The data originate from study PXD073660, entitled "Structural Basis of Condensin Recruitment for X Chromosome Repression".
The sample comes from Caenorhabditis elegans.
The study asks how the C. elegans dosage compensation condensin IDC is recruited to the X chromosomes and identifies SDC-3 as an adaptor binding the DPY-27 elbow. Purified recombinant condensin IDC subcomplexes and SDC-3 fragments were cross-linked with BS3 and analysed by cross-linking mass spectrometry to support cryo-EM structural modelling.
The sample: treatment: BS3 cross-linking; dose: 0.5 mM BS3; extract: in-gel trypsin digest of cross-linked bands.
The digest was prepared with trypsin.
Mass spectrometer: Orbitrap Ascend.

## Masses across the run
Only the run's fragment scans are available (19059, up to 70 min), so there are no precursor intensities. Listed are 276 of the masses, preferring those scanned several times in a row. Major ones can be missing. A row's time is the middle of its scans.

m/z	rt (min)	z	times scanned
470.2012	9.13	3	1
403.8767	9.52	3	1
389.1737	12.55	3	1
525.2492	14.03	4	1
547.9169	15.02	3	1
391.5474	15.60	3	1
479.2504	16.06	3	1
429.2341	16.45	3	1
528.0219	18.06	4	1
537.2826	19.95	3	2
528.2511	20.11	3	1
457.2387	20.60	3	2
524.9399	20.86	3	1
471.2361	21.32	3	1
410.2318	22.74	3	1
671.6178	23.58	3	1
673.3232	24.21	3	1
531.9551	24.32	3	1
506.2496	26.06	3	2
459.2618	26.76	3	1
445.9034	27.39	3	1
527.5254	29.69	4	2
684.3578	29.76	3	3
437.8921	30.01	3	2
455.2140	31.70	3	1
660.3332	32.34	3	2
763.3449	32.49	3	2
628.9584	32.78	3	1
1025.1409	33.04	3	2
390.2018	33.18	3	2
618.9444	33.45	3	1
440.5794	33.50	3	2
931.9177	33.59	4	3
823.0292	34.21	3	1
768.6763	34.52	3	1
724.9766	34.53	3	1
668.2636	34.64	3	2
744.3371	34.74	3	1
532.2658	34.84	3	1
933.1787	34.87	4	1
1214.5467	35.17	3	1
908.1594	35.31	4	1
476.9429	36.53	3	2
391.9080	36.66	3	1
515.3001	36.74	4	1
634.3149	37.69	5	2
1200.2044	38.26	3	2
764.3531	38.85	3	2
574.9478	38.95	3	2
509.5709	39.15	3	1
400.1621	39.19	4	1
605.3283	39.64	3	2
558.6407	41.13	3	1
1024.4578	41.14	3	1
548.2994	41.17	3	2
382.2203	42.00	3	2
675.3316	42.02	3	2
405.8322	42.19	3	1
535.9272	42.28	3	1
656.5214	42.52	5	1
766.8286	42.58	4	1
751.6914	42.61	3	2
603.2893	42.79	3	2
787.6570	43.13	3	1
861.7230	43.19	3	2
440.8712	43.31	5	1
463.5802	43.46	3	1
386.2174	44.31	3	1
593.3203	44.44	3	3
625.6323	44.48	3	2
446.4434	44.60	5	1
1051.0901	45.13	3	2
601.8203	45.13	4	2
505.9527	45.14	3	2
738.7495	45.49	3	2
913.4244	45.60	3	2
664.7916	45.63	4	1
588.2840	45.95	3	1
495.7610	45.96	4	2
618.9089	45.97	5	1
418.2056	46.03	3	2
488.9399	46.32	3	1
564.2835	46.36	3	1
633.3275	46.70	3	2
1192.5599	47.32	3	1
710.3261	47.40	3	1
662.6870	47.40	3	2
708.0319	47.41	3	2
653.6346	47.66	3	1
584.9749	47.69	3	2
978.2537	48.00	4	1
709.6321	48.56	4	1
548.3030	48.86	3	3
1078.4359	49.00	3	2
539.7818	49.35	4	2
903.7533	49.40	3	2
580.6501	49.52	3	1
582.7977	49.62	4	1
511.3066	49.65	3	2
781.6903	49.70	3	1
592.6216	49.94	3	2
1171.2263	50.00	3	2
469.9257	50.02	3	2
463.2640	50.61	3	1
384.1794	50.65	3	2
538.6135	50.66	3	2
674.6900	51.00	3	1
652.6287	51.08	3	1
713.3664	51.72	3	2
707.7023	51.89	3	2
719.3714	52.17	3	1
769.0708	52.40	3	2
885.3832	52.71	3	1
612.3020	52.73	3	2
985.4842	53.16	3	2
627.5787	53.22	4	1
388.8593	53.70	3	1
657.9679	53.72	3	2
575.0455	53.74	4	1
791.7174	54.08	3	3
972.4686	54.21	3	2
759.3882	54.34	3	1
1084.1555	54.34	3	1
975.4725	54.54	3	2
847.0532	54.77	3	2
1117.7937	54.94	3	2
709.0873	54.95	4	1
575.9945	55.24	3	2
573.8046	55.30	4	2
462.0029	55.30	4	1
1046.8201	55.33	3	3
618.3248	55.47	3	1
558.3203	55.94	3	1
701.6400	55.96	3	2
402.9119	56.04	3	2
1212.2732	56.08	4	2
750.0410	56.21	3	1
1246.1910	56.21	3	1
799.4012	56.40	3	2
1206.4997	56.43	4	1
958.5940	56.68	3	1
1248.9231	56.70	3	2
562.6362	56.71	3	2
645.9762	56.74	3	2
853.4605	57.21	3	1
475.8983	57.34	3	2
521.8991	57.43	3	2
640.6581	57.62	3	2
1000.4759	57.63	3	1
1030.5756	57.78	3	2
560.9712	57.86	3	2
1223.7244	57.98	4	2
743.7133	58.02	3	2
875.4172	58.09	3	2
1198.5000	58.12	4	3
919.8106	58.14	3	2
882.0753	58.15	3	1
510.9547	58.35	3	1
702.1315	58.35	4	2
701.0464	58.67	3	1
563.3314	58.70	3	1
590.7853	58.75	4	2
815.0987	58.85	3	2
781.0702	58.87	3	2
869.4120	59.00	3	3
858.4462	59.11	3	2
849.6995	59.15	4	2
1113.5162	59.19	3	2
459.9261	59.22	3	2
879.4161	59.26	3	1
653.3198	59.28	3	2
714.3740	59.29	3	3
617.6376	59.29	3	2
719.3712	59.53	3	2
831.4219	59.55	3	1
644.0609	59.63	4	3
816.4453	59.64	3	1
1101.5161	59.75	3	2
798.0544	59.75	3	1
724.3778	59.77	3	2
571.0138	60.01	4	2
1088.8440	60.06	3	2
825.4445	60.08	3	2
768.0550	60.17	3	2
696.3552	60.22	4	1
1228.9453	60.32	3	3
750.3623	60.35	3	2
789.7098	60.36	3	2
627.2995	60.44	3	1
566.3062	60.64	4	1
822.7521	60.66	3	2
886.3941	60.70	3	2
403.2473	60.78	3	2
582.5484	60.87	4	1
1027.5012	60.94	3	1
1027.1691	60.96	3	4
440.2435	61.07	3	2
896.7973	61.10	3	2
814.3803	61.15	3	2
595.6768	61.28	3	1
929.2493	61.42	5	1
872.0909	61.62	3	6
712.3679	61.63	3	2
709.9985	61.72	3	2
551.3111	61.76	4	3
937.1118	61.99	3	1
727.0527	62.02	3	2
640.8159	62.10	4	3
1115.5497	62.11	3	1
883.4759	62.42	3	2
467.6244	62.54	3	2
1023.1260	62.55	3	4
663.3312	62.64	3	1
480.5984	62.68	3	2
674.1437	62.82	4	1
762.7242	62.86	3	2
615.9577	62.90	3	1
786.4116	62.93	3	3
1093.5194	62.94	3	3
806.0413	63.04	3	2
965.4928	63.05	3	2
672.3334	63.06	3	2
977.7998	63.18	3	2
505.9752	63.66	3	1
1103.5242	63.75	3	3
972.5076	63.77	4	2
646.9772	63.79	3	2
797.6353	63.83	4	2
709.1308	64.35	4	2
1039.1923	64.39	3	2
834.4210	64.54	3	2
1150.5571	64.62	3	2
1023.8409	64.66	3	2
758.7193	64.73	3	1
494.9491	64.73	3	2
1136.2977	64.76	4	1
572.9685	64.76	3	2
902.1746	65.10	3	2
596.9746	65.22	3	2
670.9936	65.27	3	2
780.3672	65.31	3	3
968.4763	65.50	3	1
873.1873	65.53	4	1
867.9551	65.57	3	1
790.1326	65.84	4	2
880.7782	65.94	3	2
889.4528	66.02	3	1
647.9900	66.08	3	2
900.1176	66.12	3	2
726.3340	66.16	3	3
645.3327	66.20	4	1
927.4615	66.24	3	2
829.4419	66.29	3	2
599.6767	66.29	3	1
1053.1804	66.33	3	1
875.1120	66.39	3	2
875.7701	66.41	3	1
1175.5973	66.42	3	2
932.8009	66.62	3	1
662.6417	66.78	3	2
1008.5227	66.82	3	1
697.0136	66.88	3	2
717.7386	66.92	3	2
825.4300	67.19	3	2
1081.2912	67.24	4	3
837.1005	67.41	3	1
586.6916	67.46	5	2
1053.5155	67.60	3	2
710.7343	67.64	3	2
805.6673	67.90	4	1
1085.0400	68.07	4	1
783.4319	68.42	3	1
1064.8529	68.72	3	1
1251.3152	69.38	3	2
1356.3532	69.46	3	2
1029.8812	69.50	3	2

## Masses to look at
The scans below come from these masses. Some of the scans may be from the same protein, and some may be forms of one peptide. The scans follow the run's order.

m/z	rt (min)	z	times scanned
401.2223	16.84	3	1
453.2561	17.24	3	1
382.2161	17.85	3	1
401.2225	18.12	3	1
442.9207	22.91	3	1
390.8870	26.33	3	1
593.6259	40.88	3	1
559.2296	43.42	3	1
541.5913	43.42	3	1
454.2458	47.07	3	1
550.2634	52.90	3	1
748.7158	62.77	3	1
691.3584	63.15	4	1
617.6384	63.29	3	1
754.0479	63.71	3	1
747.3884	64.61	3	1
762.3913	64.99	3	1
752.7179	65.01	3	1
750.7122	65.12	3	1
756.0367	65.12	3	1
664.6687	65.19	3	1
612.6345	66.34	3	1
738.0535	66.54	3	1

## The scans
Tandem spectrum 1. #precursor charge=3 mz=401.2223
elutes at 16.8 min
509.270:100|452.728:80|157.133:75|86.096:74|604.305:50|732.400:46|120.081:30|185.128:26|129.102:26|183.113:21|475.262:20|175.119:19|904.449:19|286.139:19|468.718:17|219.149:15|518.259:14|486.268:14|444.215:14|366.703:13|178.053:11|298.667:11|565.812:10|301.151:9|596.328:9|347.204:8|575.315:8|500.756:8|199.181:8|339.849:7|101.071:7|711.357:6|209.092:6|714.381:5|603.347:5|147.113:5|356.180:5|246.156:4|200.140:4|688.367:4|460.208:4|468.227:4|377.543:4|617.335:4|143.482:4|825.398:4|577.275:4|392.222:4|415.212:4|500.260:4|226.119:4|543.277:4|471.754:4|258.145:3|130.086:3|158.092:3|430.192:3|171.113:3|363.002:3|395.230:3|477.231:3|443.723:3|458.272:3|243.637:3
Likeliest peptide: ALLD[Carbamidomethyl]KEQTAR - good, 90%
Protein: Condensin complex subunit capg-1 (capg-1, G5EFJ4)
Ions assigned: {"175.119": "y1", "246.156": "y2", "347.204": "y3", "475.262": "y4", "604.305": "y5", "732.400": "y6", "366.703": "y6++", "904.449": "y7", "452.728": "y7++", "509.270": "y8++", "339.849": "y8+++", "565.812": "y9++", "377.543": "y9+++", "185.128": "b2", "158.092": "y1-NH3", "443.723": "y7-H2O++", "444.215": "y7-NH3++", "500.260": "y8-H2O++", "500.756": "y8-NH3++", "157.133": "a2", "258.145": "internal-KE", "286.139": "internal-LD[Carbamidomethyl]", "301.151": "internal-D[Carbamidomethyl]K", "430.192": "internal-D[Carbamidomethyl]KE", "543.277": "internal-LD[Carbamidomethyl]KE", "86.096": "imm L/I", "101.071": "imm Q"}

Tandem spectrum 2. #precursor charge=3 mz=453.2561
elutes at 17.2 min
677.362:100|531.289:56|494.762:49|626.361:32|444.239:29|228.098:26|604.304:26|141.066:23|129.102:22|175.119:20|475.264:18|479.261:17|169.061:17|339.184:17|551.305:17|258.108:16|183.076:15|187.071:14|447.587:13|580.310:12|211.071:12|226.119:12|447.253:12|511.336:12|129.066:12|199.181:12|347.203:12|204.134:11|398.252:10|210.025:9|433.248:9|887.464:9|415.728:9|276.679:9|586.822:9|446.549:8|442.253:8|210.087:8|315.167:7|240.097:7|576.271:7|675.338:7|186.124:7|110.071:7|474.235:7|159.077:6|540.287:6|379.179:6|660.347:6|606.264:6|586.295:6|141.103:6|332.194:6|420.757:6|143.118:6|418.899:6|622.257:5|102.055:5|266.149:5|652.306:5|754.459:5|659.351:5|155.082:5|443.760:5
Relative to scan 1, this peptide measures about 156.10 Da heavier. Recurring here: scan 1's y1, y3, y4 and y5.
Likeliest peptide: [Carbamidomethyl]-RALLDKEQTAR - tentative, 60%
Protein: Condensin complex subunit capg-1 (capg-1, G5EFJ4), if the peptide is right
Ions assigned: {"175.119": "y1", "347.203": "y3", "475.264": "y4", "604.304": "y5", "398.252": "b3", "511.336": "b4", "626.361": "b5", "754.459": "b6", "442.253": "b7++", "586.295": "y5-H2O", "433.248": "b7-H2O++", "447.253": "p-H2O+++", "102.055": "imm E", "447.587": "p-H2O+++ M+1"}

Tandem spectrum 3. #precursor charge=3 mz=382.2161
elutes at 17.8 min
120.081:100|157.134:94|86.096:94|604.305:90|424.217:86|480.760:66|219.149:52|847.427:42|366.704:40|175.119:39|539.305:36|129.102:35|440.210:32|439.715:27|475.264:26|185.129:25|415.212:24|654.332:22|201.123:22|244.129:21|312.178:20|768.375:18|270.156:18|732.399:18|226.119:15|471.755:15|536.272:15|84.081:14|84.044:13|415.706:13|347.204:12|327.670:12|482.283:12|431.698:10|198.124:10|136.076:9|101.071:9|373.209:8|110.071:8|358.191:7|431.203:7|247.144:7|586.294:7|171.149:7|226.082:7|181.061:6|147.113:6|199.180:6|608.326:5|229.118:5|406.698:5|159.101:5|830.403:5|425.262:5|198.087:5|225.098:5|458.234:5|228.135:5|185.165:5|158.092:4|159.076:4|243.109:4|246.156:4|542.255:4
Relative to scan 1, the neutral mass is about 57.02 Da lighter. Shared peaks include that scan's b2, y1, y2, y3, y4, y5, y6 and y6++. Shifted by that mass, divided by the ion's charge: that scan's y7 to 847.427, y7++ to 424.217, y8++ to 480.760.
Likeliest peptide: ALLDKEQTAR - firm, 99%
Protein: Condensin complex subunit capg-1 (capg-1, G5EFJ4)
Ions assigned: {"175.119": "y1", "246.156": "y2", "347.204": "y3", "475.264": "y4", "604.305": "y5", "732.399": "y6", "366.704": "y6++", "847.427": "y7", "424.217": "y7++", "480.760": "y8++", "185.129": "b2", "158.092": "y1-NH3", "458.234": "y4-NH3", "586.294": "y5-H2O", "358.191": "y6-NH3++", "830.403": "y7-NH3", "415.212": "y7-H2O++", "415.706": "y7-NH3++", "471.755": "y8-H2O++", "157.134": "a2", "201.123": "internal-LD-CO", "229.118": "internal-LD", "244.129": "internal-DK", "84.044": "imm E-H2O", "84.081": "imm K-NH3", "86.096": "imm L/I", "101.071": "imm Q"}
Another precursor seems to contribute: FVQNDGGLHR (3+, m/z 381.53): b2 247.144, y2 312.178, y3 425.262, y4 482.283, y5 539.305, y6 654.332, y7 768.375

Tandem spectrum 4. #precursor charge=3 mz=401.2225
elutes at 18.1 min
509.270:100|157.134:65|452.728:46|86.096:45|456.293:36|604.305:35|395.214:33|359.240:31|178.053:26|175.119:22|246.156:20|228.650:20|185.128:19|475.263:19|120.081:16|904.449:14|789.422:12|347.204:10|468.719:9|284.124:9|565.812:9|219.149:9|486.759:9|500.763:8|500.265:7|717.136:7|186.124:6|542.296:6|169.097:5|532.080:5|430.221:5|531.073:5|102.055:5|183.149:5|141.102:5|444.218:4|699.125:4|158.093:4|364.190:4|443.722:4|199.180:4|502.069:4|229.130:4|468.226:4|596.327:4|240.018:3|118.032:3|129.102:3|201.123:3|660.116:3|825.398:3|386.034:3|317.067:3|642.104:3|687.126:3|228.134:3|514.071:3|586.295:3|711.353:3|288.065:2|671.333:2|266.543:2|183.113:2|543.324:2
The same precursor as scan 1. A modification may sit on another residue here, which would move the fragments between the two sites. Shared peaks include scan 1's y2, y3, y4, y5, y7, y7++, y8++ and y9++.
Likeliest peptide: ALLDK[Carbamidomethyl]EQTAR - good, 90%
Protein: Condensin complex subunit capg-1 (capg-1, G5EFJ4)
Ions assigned: {"175.119": "y1", "246.156": "y2", "347.204": "y3", "475.263": "y4", "604.305": "y5", "789.422": "y6", "395.214": "y6++", "904.449": "y7", "452.728": "y7++", "509.270": "y8++", "565.812": "y9++", "185.128": "b2", "158.093": "y1-NH3", "229.130": "y2-NH3", "586.295": "y5-H2O", "443.722": "y7-H2O++", "444.218": "y7-NH3++", "500.265": "y8-H2O++", "157.134": "a2", "86.096": "imm L/I", "102.055": "imm E", "500.763": "y8-H2O++ M+1"}

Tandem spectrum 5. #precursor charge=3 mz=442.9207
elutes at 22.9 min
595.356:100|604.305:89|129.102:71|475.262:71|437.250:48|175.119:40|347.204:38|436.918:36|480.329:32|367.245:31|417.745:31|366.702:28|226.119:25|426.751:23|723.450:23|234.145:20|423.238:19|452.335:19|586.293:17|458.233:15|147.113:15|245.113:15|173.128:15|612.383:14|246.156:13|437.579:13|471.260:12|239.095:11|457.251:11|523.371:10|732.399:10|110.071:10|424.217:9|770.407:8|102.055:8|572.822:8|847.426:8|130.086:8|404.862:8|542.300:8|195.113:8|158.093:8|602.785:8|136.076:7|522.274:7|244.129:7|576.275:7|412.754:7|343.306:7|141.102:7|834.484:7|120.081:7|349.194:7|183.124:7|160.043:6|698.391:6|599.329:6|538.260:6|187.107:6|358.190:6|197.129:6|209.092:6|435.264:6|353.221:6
Against scan 4, the neutral mass is about 125.09 Da heavier. Recurring here: scan 4's y1, y2, y3, y4 and y5.
Likeliest peptide: [Delta:H(2)C(2)]-RALLDKEQTAR - good, 90%
Protein: Condensin complex subunit capg-1 (capg-1, G5EFJ4)
Ions assigned: {"175.119": "y1", "246.156": "y2", "347.204": "y3", "475.262": "y4", "604.305": "y5", "732.399": "y6", "366.702": "y6++", "847.426": "y7", "424.217": "y7++", "572.822": "y10++", "183.124": "b1", "367.245": "b3", "480.329": "b4", "595.356": "b5", "723.450": "b6", "426.751": "b7++", "158.093": "y1-NH3", "457.251": "y4-H2O", "458.233": "y4-NH3", "586.293": "y5-H2O", "358.190": "y6-NH3++", "353.221": "b6-H2O++", "834.484": "b7-H2O", "417.745": "b7-H2O++", "452.335": "a4", "436.918": "p-H2O+++", "437.250": "p-NH3+++", "244.129": "internal-DK", "102.055": "imm E"}

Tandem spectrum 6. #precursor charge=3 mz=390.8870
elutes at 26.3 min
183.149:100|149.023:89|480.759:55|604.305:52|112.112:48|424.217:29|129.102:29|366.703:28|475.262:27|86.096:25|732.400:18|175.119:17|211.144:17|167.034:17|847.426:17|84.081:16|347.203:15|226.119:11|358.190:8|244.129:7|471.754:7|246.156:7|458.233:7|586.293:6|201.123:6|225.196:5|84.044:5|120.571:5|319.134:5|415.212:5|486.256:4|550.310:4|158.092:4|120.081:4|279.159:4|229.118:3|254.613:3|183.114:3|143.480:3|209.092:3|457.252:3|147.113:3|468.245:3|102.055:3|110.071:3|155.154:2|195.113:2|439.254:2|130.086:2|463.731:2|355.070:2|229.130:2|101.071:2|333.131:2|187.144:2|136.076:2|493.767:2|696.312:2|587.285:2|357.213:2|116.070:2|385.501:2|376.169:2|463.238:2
Against scan 3, this peptide measures about 26.01 Da heavier. The peaks in common include scan 3's y3, y4, y5, y6, y6++, y7, y7++ and y8++. Shifted by that mass: scan 3's b2 to 211.144.
Likeliest peptide: [Delta:H(2)C(2)]-ALLDKEQTAR - fair, 70%
Protein: Condensin complex subunit capg-1 (capg-1, G5EFJ4), if the peptide is right
Ions assigned: {"175.119": "y1", "246.156": "y2", "347.203": "y3", "475.262": "y4", "604.305": "y5", "732.400": "y6", "366.703": "y6++", "847.426": "y7", "424.217": "y7++", "480.759": "y8++", "211.144": "b2", "439.254": "b4", "158.092": "y1-NH3", "229.130": "y2-NH3", "457.252": "y4-H2O", "458.233": "y4-NH3", "586.293": "y5-H2O", "358.190": "y6-NH3++", "415.212": "y7-H2O++", "471.754": "y8-H2O++", "183.149": "a2", "201.123": "internal-LD-CO", "229.118": "internal-LD", "244.129": "internal-DK", "357.213": "internal-LDK", "486.256": "internal-LDKE", "84.044": "imm E-H2O", "84.081": "imm K-NH3", "86.096": "imm L/I", "101.071": "imm Q", "102.055": "imm E"}

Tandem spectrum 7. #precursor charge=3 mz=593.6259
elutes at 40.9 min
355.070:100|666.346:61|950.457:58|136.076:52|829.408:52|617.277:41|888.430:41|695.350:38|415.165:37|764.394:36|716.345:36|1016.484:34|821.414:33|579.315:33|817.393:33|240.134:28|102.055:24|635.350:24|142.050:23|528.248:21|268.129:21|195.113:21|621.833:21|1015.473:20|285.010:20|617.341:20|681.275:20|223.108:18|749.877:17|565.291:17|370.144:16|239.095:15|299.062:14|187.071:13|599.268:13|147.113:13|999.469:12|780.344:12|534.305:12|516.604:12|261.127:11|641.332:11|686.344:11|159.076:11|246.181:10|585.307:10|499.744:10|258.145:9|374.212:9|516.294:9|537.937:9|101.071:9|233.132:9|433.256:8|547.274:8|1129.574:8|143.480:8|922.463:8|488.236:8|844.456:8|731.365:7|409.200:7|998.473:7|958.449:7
Likeliest peptide: RYLTTEGEYSGFEVK - firm, 99%
Protein: Condensin complex subunit capg-1 (capg-1, G5EFJ4)
Ions assigned: {"147.113": "y1", "246.181": "y2", "579.315": "y5", "666.346": "y6", "829.408": "y7", "958.449": "y8", "1015.473": "y9", "433.256": "b3", "534.305": "b4", "635.350": "b5", "764.394": "b6", "821.414": "b7", "950.457": "b8", "516.294": "b4-H2O", "617.341": "b5-H2O", "922.463": "a8", "102.055": "imm E", "136.076": "imm Y"}

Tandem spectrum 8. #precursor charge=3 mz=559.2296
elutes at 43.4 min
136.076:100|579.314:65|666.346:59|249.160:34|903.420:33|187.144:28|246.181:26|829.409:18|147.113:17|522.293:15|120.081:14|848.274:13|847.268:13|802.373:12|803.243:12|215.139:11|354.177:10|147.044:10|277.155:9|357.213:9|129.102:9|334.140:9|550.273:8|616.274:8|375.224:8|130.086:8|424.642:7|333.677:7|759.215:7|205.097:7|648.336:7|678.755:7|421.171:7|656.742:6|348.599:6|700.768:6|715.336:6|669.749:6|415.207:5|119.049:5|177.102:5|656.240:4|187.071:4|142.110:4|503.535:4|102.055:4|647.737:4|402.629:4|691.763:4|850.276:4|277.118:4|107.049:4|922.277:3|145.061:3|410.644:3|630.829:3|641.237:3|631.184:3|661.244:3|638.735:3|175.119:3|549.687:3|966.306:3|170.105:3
Relative to scan 7, this peptide measures about 103.19 Da lighter. Shared peaks include scan 7's y1, y2, y5, y6 and y7. Shifted by that mass: that scan's b8 to 847.268 (b7 here).
Likeliest peptide: YLTTEGEYSGFEVK with an iron(III) ion in place of three protons (+52.911 Da) (unlocalised) - good, 90%
Protein: Condensin complex subunit capg-1 (capg-1, G5EFJ4)
Ions assigned: {"147.113": "y1", "246.181": "y2", "375.224": "y3", "522.293": "y4", "579.314": "y5", "666.346": "y6", "333.677": "y6++", "829.409": "y7", "415.207": "y7++", "277.155": "b2", "847.268": "b7", "129.102": "y1-H2O", "130.086": "y1-NH3", "357.213": "y3-H2O", "648.336": "y6-H2O", "249.160": "a2", "145.061": "internal-SG", "177.102": "internal-GF-CO", "187.071": "internal-GE", "187.144": "internal-LT-CO", "205.097": "internal-GF", "215.139": "internal-LT", "277.118": "internal-FE", "334.140": "internal-GFE", "421.171": "internal-SGFE", "102.055": "imm E", "120.081": "imm F", "136.076": "imm Y", "848.274": "b7 M+1"}

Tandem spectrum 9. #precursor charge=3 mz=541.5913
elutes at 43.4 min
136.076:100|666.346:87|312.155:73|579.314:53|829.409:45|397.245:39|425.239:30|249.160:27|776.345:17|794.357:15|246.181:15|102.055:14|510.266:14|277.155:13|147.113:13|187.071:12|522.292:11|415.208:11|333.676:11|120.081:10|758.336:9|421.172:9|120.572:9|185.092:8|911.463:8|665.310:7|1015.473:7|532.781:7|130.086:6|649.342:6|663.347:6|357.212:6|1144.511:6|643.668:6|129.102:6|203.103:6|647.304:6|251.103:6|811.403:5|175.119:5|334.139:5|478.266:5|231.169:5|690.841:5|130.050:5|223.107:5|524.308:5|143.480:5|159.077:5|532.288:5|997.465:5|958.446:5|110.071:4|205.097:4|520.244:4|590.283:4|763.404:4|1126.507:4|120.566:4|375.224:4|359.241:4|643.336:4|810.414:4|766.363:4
Relative to scan 8, this peptide measures about 52.91 Da lighter. Shared peaks include that scan's y2, y3, y4, y5, y6, y6++, y7 and y7++. Moved by the same mass: scan 8's b7 to 794.357.
Likeliest peptide: YLTTEGEYSGFEVK - firm, 99%
Protein: Condensin complex subunit capg-1 (capg-1, G5EFJ4)
Ions assigned: {"147.113": "y1", "246.181": "y2", "375.224": "y3", "522.292": "y4", "579.314": "y5", "666.346": "y6", "333.676": "y6++", "829.409": "y7", "415.208": "y7++", "958.446": "y8", "1015.473": "y9", "1144.511": "y10", "277.155": "b2", "665.310": "b6", "794.357": "b7", "129.102": "y1-H2O", "130.086": "y1-NH3", "357.212": "y3-H2O", "811.403": "y7-H2O", "997.465": "y9-H2O", "1126.507": "y10-H2O", "590.283": "b5-H2O", "647.304": "b6-H2O", "776.345": "b7-H2O", "249.160": "a2", "766.363": "a7", "159.077": "internal-EG-CO", "185.092": "internal-TT-H2O", "187.071": "internal-EG", "203.103": "internal-TT", "205.097": "internal-GF", "223.107": "internal-YS-CO", "251.103": "internal-YS", "334.139": "internal-GFE", "421.172": "internal-SGFE", "102.055": "imm E", "120.081": "imm F", "136.076": "imm Y"}

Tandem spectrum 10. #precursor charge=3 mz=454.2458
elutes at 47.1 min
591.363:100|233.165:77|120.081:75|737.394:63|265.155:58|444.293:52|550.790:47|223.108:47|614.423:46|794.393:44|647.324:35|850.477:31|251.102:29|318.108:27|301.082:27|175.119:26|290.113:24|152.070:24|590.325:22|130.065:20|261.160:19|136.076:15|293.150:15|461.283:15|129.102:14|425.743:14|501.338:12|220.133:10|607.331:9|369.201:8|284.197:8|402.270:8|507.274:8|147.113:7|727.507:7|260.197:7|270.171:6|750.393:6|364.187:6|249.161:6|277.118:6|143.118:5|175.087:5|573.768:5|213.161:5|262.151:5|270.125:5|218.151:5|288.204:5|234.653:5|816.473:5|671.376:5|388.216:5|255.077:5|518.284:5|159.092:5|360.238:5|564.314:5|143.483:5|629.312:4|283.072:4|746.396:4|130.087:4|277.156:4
Likeliest peptide: FISYIFETGKR - firm, 99%
Protein: Condensin complex subunit capg-1 (capg-1, G5EFJ4)
Ions assigned: {"175.119": "y1", "360.238": "y3", "461.283": "y4", "590.325": "y5", "737.394": "y6", "369.201": "y6++", "850.477": "y7", "425.743": "y7++", "507.274": "y8++", "550.790": "y9++", "607.331": "y10++", "261.160": "b2", "233.165": "a2", "364.187": "internal-ISY", "120.081": "imm F", "136.076": "imm Y"}

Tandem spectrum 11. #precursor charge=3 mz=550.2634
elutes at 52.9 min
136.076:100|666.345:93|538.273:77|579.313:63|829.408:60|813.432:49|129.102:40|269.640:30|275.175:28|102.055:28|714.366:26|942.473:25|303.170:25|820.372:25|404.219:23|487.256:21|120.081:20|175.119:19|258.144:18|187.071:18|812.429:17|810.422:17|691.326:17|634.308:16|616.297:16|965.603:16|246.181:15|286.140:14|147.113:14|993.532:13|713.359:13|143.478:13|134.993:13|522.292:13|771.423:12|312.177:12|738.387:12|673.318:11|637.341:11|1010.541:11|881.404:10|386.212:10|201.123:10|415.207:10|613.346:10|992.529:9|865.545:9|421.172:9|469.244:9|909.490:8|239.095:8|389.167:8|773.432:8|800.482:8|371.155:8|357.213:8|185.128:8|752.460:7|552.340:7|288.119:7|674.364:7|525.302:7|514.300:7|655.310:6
Relative to scan 9, the neutral mass is about 26.02 Da heavier. The peaks in common include that scan's y1, y2, y4, y5, y6, y7 and y7++. Shifted by that mass: scan 9's b2 to 303.170, b6 to 691.326, b7 to 820.372.
Likeliest peptide: [Delta:H(2)C(2)]-YLTTEGEYSGFEVK - good, 85%
Protein: Condensin complex subunit capg-1 (capg-1, G5EFJ4)
Ions assigned: {"147.113": "y1", "246.181": "y2", "522.292": "y4", "579.313": "y5", "666.345": "y6", "829.408": "y7", "415.207": "y7++", "303.170": "b2", "404.219": "b3", "634.308": "b5", "691.326": "b6", "820.372": "b7", "129.102": "y1-H2O", "357.213": "y3-H2O", "386.212": "b3-H2O", "487.256": "b4-H2O", "616.297": "b5-H2O", "673.318": "b6-H2O", "275.175": "a2", "187.071": "internal-EG", "288.119": "internal-TEG", "389.167": "internal-TTEG", "421.172": "internal-SGFE", "102.055": "imm E", "120.081": "imm F", "136.076": "imm Y"}

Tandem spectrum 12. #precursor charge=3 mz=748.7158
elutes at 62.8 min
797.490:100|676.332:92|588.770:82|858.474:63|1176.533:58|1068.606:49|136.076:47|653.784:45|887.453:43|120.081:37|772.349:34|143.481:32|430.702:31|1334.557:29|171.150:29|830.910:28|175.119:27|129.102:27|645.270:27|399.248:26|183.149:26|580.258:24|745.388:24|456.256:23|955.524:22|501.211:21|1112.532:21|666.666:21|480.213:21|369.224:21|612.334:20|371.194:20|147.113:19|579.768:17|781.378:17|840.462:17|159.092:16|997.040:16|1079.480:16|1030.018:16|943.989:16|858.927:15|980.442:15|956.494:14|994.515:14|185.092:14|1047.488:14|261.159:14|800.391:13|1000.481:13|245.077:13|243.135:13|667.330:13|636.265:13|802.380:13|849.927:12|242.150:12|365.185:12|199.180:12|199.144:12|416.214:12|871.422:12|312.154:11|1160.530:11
Likeliest peptide: GLGFLQEIPIPSNW[Oxidation]PVDAM[Oxidation]K - tentative, 40%
Protein: Condensin complex subunit capg-1 (capg-1, G5EFJ4), if the peptide is right
Ions assigned: {"147.113": "y1", "365.185": "y3", "480.213": "y4", "676.332": "y6", "1079.480": "y9", "1176.533": "y10", "588.770": "y10++", "745.388": "b7", "858.474": "b8", "955.524": "b9", "1068.606": "b10", "129.102": "y1-H2O", "416.214": "y4-CH4SO", "612.334": "y6-CH4SO", "430.702": "y7-H2O++", "1112.532": "y10-CH4SO", "579.768": "y10-H2O++", "580.258": "y10-NH3++", "840.462": "b8-H2O", "312.154": "internal-PVD", "371.194": "internal-LQE", "501.211": "internal-PSNW[Oxidation]", "120.081": "imm F", "159.092": "imm W"}

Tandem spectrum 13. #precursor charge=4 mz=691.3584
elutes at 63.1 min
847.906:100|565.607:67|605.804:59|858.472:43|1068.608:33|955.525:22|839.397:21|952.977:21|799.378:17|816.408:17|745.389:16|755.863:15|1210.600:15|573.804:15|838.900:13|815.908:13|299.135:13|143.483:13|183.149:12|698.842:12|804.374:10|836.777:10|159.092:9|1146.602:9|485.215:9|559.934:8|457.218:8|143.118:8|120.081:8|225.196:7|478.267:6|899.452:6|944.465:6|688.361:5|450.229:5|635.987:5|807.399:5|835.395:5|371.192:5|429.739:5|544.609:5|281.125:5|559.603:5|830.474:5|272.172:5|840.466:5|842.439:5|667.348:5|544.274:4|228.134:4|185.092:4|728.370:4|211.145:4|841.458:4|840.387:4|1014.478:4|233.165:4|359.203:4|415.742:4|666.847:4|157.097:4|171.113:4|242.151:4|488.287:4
Likeliest peptide: GLGFLQEIPIPSNWPVDAM[Oxidation]KH[Carbamidomethyl]SPR - speculative, 35% / GLGFLQEIPIPSNWPVDAM[Oxidation]K[Carbamidomethyl]HSPR - speculative, 35%
The site of the modification is ambiguous.
Protein: Condensin complex subunit capg-1 (capg-1, G5EFJ4), if the peptide is right
Ions assigned for the first candidate: {"272.172": "y2", "359.203": "y3", "899.452": "y7", "450.229": "y7++", "1014.478": "y8", "1210.600": "y10", "605.804": "y10++", "698.842": "y11++", "755.863": "y12++", "799.378": "y13++", "847.906": "y14++", "565.607": "y14+++", "952.977": "y16++", "171.113": "b2", "228.134": "b3", "488.287": "b5", "745.389": "b7", "858.472": "b8", "955.525": "b9", "1068.608": "b10", "1146.602": "y10-CH4SO", "573.804": "y10-CH4SO++", "666.847": "y11-CH4SO++", "815.908": "y14-CH4SO++", "838.900": "y14-H2O++", "839.397": "y14-NH3++", "944.465": "y16-NH3++", "840.466": "b8-H2O", "143.118": "a2", "830.474": "a8", "157.097": "internal-PS-CO", "183.149": "internal-IP-CO", "185.092": "internal-PS", "211.145": "internal-IP", "242.151": "internal-LQ", "281.125": "internal-PSN-H2O", "299.135": "internal-PSN", "371.192": "internal-LQE", "485.215": "internal-PSNW", "120.081": "imm F", "159.092": "imm W", "667.348": "y11-CH4SO++ M+1", "816.408": "y14-CH4SO++ M+1"}

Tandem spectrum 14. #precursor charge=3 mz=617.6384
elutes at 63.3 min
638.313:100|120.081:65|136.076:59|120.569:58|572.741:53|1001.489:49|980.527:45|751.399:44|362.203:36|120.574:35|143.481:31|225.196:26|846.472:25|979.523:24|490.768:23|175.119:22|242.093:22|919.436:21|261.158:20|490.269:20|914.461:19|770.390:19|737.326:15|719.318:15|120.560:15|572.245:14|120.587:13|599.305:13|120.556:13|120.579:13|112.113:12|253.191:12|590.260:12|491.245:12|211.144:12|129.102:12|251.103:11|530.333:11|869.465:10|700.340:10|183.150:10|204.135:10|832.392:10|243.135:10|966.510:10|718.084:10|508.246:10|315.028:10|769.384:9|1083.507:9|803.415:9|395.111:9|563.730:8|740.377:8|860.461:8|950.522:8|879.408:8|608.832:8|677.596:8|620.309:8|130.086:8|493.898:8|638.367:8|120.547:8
Likeliest peptide: no peptide assigned

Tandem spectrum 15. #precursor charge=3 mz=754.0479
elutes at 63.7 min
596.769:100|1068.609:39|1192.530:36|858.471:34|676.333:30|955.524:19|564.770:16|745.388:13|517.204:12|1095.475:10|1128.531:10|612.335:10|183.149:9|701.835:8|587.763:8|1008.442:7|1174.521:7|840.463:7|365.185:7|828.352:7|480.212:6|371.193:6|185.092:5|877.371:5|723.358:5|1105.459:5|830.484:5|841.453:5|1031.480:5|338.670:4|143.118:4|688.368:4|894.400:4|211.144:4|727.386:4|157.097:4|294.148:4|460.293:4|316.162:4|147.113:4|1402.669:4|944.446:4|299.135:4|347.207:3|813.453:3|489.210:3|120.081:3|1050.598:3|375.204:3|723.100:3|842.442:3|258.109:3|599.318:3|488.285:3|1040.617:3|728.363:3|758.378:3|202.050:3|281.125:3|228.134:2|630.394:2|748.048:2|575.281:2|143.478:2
Likeliest peptide: GLGFLQEIPIPSNW[Dioxidation]PVDAM[Oxidation]K - good, 90%
Protein: Condensin complex subunit capg-1 (capg-1, G5EFJ4)
Ions assigned: {"147.113": "y1", "294.148": "y2", "365.185": "y3", "480.212": "y4", "676.333": "y6", "338.670": "y6++", "894.400": "y7", "1008.442": "y8", "1095.475": "y9", "1192.530": "y10", "596.769": "y10++", "1402.669": "y12", "701.835": "y12++", "758.378": "y13++", "228.134": "b3", "375.204": "b4", "488.285": "b5", "745.388": "b7", "858.471": "b8", "955.524": "b9", "1068.609": "b10", "612.335": "y6-CH4SO", "877.371": "y7-NH3", "944.446": "y8-CH4SO", "1031.480": "y9-CH4SO", "1128.531": "y10-CH4SO", "1174.521": "y10-H2O", "564.770": "y10-CH4SO++", "587.763": "y10-H2O++", "599.318": "b6-NH3", "728.363": "b7-NH3", "840.463": "b8-H2O", "841.453": "b8-NH3", "1050.598": "b10-H2O", "143.118": "a2", "347.207": "a4", "460.293": "a5", "1040.617": "a10", "748.048": "p-H2O+++", "157.097": "internal-PS-CO", "183.149": "internal-IP-CO", "185.092": "internal-PS", "211.144": "internal-IP", "258.109": "internal-QE", "281.125": "internal-PSN-H2O", "299.135": "internal-PSN", "371.193": "internal-LQE", "517.204": "internal-PSNW[Dioxidation]", "120.081": "imm F"}

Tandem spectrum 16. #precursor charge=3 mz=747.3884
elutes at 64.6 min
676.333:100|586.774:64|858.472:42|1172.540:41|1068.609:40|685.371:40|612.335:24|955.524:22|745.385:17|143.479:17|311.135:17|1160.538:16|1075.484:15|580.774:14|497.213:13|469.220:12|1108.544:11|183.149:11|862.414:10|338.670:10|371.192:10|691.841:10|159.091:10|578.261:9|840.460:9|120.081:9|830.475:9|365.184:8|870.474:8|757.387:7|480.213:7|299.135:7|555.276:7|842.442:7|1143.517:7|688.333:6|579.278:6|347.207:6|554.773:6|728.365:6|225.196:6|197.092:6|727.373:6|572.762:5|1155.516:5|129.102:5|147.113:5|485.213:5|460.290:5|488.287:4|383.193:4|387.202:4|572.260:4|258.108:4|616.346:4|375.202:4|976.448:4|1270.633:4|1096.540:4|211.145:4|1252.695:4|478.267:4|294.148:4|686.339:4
Likeliest peptide: no reliable match

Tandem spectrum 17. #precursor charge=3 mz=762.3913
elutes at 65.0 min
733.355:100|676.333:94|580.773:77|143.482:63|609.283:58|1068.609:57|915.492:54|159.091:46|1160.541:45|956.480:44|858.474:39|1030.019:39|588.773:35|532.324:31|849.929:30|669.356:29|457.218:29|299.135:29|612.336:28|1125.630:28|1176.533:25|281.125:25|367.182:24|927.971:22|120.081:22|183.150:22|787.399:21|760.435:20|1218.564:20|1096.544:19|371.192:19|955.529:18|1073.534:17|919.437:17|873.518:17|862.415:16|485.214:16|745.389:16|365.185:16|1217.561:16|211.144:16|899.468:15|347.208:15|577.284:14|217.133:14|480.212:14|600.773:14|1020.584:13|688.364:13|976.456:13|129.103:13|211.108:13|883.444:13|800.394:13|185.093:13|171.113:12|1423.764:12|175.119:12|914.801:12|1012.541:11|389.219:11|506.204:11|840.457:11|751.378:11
Likeliest peptide: no confident match

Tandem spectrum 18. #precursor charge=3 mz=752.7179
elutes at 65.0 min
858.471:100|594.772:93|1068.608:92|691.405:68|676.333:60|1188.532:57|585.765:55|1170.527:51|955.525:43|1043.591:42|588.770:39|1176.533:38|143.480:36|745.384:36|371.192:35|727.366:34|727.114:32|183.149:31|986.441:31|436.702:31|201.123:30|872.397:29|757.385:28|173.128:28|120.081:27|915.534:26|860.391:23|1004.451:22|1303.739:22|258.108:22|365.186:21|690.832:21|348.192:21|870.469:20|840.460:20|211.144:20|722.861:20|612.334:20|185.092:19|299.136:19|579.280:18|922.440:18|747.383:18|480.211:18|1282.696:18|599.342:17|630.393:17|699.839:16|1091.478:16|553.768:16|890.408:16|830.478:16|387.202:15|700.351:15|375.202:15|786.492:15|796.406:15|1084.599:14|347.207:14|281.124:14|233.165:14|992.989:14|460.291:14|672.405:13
Likeliest peptide: unidentified

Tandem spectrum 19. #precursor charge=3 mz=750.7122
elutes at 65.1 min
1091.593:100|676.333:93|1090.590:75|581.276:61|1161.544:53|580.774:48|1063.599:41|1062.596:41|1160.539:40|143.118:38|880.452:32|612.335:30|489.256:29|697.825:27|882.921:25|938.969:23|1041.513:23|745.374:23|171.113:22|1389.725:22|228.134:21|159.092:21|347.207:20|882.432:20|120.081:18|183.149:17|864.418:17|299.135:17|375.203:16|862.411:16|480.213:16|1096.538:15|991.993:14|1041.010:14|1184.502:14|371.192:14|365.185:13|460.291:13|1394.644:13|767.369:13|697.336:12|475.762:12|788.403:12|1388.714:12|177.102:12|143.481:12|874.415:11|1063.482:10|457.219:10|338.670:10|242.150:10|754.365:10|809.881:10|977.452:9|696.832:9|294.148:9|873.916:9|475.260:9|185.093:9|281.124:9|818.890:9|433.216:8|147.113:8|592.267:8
Compared with scan 15, this peptide measures about 10.01 Da lighter. Shared peaks include that scan's b3, b4, y1, y2, y3, y4, y6 and y6++.
Likeliest peptide: GLGFLQEIPIPSNWPVDAM[Oxidation]K + a sodium ion in place of a proton (+21.982 Da) (site open) - good, 90%
Protein: Condensin complex subunit capg-1 (capg-1, G5EFJ4)
Ions assigned: {"147.113": "y1", "294.148": "y2", "365.185": "y3", "480.213": "y4", "676.333": "y6", "338.670": "y6++", "862.411": "y7", "1063.482": "y9", "1160.539": "y10", "580.774": "y10++", "171.113": "b2", "228.134": "b3", "375.203": "b4", "767.369": "b7", "880.452": "b8", "1090.590": "b10", "1388.714": "b13", "612.335": "y6-CH4SO", "1096.538": "y10-CH4SO", "143.118": "a2", "347.207": "a4", "1062.596": "a10", "281.124": "internal-PSN-H2O", "299.135": "internal-PSN", "120.081": "imm F", "159.092": "imm W", "581.276": "y10++ M+1", "1063.599": "a10 M+1", "1091.593": "b10 M+1", "1161.544": "y10 M+1"}

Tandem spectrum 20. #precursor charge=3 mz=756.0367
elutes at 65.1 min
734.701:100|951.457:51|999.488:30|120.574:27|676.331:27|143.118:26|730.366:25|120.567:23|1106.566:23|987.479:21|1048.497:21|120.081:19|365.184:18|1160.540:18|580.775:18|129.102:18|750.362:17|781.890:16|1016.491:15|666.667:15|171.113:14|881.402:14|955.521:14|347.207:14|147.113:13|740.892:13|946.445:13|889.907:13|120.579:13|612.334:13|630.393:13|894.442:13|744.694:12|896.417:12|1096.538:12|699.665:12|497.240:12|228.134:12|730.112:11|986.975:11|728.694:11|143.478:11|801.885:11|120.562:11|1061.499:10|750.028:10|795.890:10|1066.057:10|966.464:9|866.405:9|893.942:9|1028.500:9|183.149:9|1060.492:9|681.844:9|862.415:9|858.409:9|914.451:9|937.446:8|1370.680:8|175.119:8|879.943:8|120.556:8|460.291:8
Compared with scan 15, the neutral mass is about 5.97 Da heavier. Shared peaks include that scan's b3, y1, y3 and y6.
Likeliest peptide: GLGFLQEIPIPSNWPVDAM[Oxidation]K with a potassium ion in place of a proton (+37.956 Da) (unlocalised) - good, 90%
Protein: Condensin complex subunit capg-1 (capg-1, G5EFJ4)
Ions assigned: {"147.113": "y1", "365.184": "y3", "676.331": "y6", "862.415": "y7", "1160.540": "y10", "580.775": "y10++", "1370.680": "y12", "889.907": "y15++", "946.445": "y16++", "1048.497": "y18++", "171.113": "b2", "228.134": "b3", "896.417": "b8", "1106.566": "b10", "129.102": "y1-H2O", "612.334": "y6-CH4SO", "999.488": "y9-CH4SO", "881.402": "y15-NH3++", "914.451": "y16-CH4SO++", "937.446": "y16-H2O++", "1096.538": "y19-NH3++", "143.118": "a2", "734.701": "p-CH4SO+++", "750.028": "p-H2O+++", "750.362": "p-NH3+++", "120.081": "imm F"}

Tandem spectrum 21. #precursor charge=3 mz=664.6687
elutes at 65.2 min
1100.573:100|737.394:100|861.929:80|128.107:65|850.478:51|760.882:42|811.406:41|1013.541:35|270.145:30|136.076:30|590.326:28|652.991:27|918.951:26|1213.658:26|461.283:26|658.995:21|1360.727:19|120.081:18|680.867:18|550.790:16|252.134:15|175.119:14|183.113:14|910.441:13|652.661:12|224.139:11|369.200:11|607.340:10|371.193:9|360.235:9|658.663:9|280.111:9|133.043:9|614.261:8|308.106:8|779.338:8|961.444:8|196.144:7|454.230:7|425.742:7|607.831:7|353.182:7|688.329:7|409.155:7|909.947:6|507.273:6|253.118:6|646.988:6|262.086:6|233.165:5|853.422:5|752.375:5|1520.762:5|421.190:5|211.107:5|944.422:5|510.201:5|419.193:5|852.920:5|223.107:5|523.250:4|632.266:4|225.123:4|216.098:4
Compared with scan 10, this peptide measures about 631.27 Da heavier. The peaks in common include scan 10's y4, y5, y6, y6++, y7, y7++, y8++ and y9++.
Likeliest peptide: [Acetyl]-INTTC[Carbamidomethyl]FISYIFETGKR - fair, 70%
Protein: Condensin complex subunit capg-1 (capg-1, G5EFJ4), if the peptide is right
Ions assigned: {"175.119": "y1", "360.235": "y3", "461.283": "y4", "590.326": "y5", "737.394": "y6", "369.200": "y6++", "850.478": "y7", "425.742": "y7++", "1013.541": "y8", "507.273": "y8++", "1100.573": "y9", "550.790": "y9++", "1213.658": "y10", "1360.727": "y11", "680.867": "y11++", "1520.762": "y12", "760.882": "y12++", "811.406": "y13++", "861.929": "y14++", "918.951": "y15++", "270.145": "b2", "371.193": "b3", "632.266": "b5", "779.338": "b6", "752.375": "y12-NH3++", "852.920": "y14-H2O++", "853.422": "y14-NH3++", "909.947": "y15-H2O++", "910.441": "y15-NH3++", "252.134": "b2-H2O", "253.118": "b2-NH3", "353.182": "b3-H2O", "454.230": "b4-H2O", "614.261": "b5-H2O", "961.444": "b8-H2O", "128.107": "a1", "658.663": "p-H2O+++", "658.995": "p-NH3+++", "216.098": "internal-NT", "262.086": "internal-TC[Carbamidomethyl]", "280.111": "internal-C[Carbamidomethyl]F-CO", "308.106": "internal-C[Carbamidomethyl]F", "409.155": "internal-TC[Carbamidomethyl]F", "421.190": "internal-C[Carbamidomethyl]FI", "510.201": "internal-TTC[Carbamidomethyl]F", "120.081": "imm F", "133.043": "imm C(cam)", "136.076": "imm Y"}

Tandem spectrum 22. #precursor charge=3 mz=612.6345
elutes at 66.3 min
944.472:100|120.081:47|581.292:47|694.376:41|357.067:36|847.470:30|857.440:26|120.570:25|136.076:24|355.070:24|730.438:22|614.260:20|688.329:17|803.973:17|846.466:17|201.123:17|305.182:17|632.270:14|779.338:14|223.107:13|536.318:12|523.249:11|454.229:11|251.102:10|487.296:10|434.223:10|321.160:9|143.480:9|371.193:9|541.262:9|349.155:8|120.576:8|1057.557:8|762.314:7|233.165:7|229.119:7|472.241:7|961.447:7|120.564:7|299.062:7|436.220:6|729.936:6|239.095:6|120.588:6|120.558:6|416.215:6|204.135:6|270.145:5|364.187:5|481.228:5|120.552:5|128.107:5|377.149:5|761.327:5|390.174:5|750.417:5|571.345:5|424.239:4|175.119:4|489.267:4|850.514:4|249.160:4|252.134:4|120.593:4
Likeliest peptide: [Acetyl]-INTTC[Carbamidomethyl]FISYIFETGK - good, 85%
Protein: Condensin complex subunit capg-1 (capg-1, G5EFJ4)
Ions assigned: {"204.135": "y2", "305.182": "y3", "434.223": "y4", "581.292": "y5", "694.376": "y6", "857.440": "y7", "944.472": "y8", "1057.557": "y9", "270.145": "b2", "371.193": "b3", "472.241": "b4", "632.270": "b5", "779.338": "b6", "416.215": "y4-H2O", "252.134": "b2-H2O", "454.229": "b4-H2O", "614.260": "b5-H2O", "761.327": "b6-H2O", "762.314": "b6-NH3", "961.447": "b8-H2O", "128.107": "a1", "201.123": "internal-IS", "223.107": "internal-SY-CO", "251.102": "internal-SY", "364.187": "internal-ISY", "120.081": "imm F", "136.076": "imm Y"}

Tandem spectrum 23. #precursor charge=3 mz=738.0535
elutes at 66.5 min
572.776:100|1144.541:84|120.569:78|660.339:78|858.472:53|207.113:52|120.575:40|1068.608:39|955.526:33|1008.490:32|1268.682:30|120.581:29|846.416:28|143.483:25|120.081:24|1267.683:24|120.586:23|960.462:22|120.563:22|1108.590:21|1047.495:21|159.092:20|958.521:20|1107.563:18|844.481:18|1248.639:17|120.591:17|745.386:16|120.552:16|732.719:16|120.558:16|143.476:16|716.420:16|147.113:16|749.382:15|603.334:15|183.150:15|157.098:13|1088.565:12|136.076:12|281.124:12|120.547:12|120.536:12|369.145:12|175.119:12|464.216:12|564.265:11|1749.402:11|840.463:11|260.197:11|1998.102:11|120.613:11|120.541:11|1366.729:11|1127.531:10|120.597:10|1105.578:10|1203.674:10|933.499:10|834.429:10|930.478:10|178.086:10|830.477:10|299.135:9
Compared with scan 15, this peptide measures about 47.98 Da lighter. Shared peaks include scan 15's b7, b8, b9, b10 and y1. Shifted by that mass, divided by the ion's charge: that scan's y7 to 846.416, y8 to 960.462, y9 to 1047.495, y10 to 1144.541, y10++ to 572.776.
Likeliest peptide: GLGFLQEIPIPSNWPVDAMK - firm, 99%
Protein: Condensin complex subunit capg-1 (capg-1, G5EFJ4)
Ions assigned: {"147.113": "y1", "464.216": "y4", "660.339": "y6", "846.416": "y7", "960.462": "y8", "1047.495": "y9", "1144.541": "y10", "572.776": "y10++", "745.386": "b7", "858.472": "b8", "955.526": "b9", "1068.608": "b10", "1366.729": "b13", "564.265": "y10-NH3++", "840.463": "b8-H2O", "830.477": "a8", "281.124": "internal-PSN-H2O", "299.135": "internal-PSN", "120.081": "imm F", "159.092": "imm W"}

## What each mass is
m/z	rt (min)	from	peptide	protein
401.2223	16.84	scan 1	ALLD[Carbamidomethyl]KEQTAR	capg-1
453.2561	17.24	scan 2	[Carbamidomethyl]-RALLDKEQTAR (uncertain)	capg-1, if the peptide is right
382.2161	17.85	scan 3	ALLDKEQTAR	capg-1
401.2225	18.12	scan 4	ALLDK[Carbamidomethyl]EQTAR	capg-1
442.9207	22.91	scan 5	[Delta:H(2)C(2)]-RALLDKEQTAR	capg-1
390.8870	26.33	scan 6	[Delta:H(2)C(2)]-ALLDKEQTAR (uncertain)	capg-1, if the peptide is right
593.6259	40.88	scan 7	RYLTTEGEYSGFEVK	capg-1
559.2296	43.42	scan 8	YLTTEGEYSGFEVK with an iron(III) ion in place of three protons (+52.911 Da) (unlocalised)	capg-1
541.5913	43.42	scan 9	YLTTEGEYSGFEVK	capg-1
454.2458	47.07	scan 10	FISYIFETGKR	capg-1
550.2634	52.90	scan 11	[Delta:H(2)C(2)]-YLTTEGEYSGFEVK	capg-1
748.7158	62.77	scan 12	GLGFLQEIPIPSNW[Oxidation]PVDAM[Oxidation]K (only a guess)	capg-1, if the peptide is right
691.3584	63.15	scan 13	GLGFLQEIPIPSNWPVDAM[Oxidation]KH[Carbamidomethyl]SPR (only a guess)	capg-1, if the peptide is right
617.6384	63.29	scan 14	unknown	-
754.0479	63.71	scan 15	GLGFLQEIPIPSNW[Dioxidation]PVDAM[Oxidation]K	capg-1
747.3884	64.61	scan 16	unknown	-
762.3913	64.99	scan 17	unknown	-
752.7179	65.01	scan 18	unknown	-
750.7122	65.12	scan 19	GLGFLQEIPIPSNWPVDAM[Oxidation]K, carrying a sodium ion in place of a proton (+21.982 Da) at an undetermined site	capg-1
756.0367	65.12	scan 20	GLGFLQEIPIPSNWPVDAM[Oxidation]K + a potassium ion in place of a proton (+37.956 Da) (site open)	capg-1
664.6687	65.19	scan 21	[Acetyl]-INTTC[Carbamidomethyl]FISYIFETGKR (uncertain)	capg-1, if the peptide is right
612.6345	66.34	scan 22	[Acetyl]-INTTC[Carbamidomethyl]FISYIFETGK	capg-1
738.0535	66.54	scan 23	GLGFLQEIPIPSNWPVDAMK	capg-1

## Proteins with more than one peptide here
- Scans 1, 3, 4, 5, 7, 8, 9, 10, 11, 15, 19, 20, 22 and 23: 7 peptides of Condensin complex subunit capg-1 (capg-1, G5EFJ4). These scans cover residues 197-226, 237-247 and 253-272 of its 1153 residues. Scans 2, 6, 12, 13 and 21 may belong here too.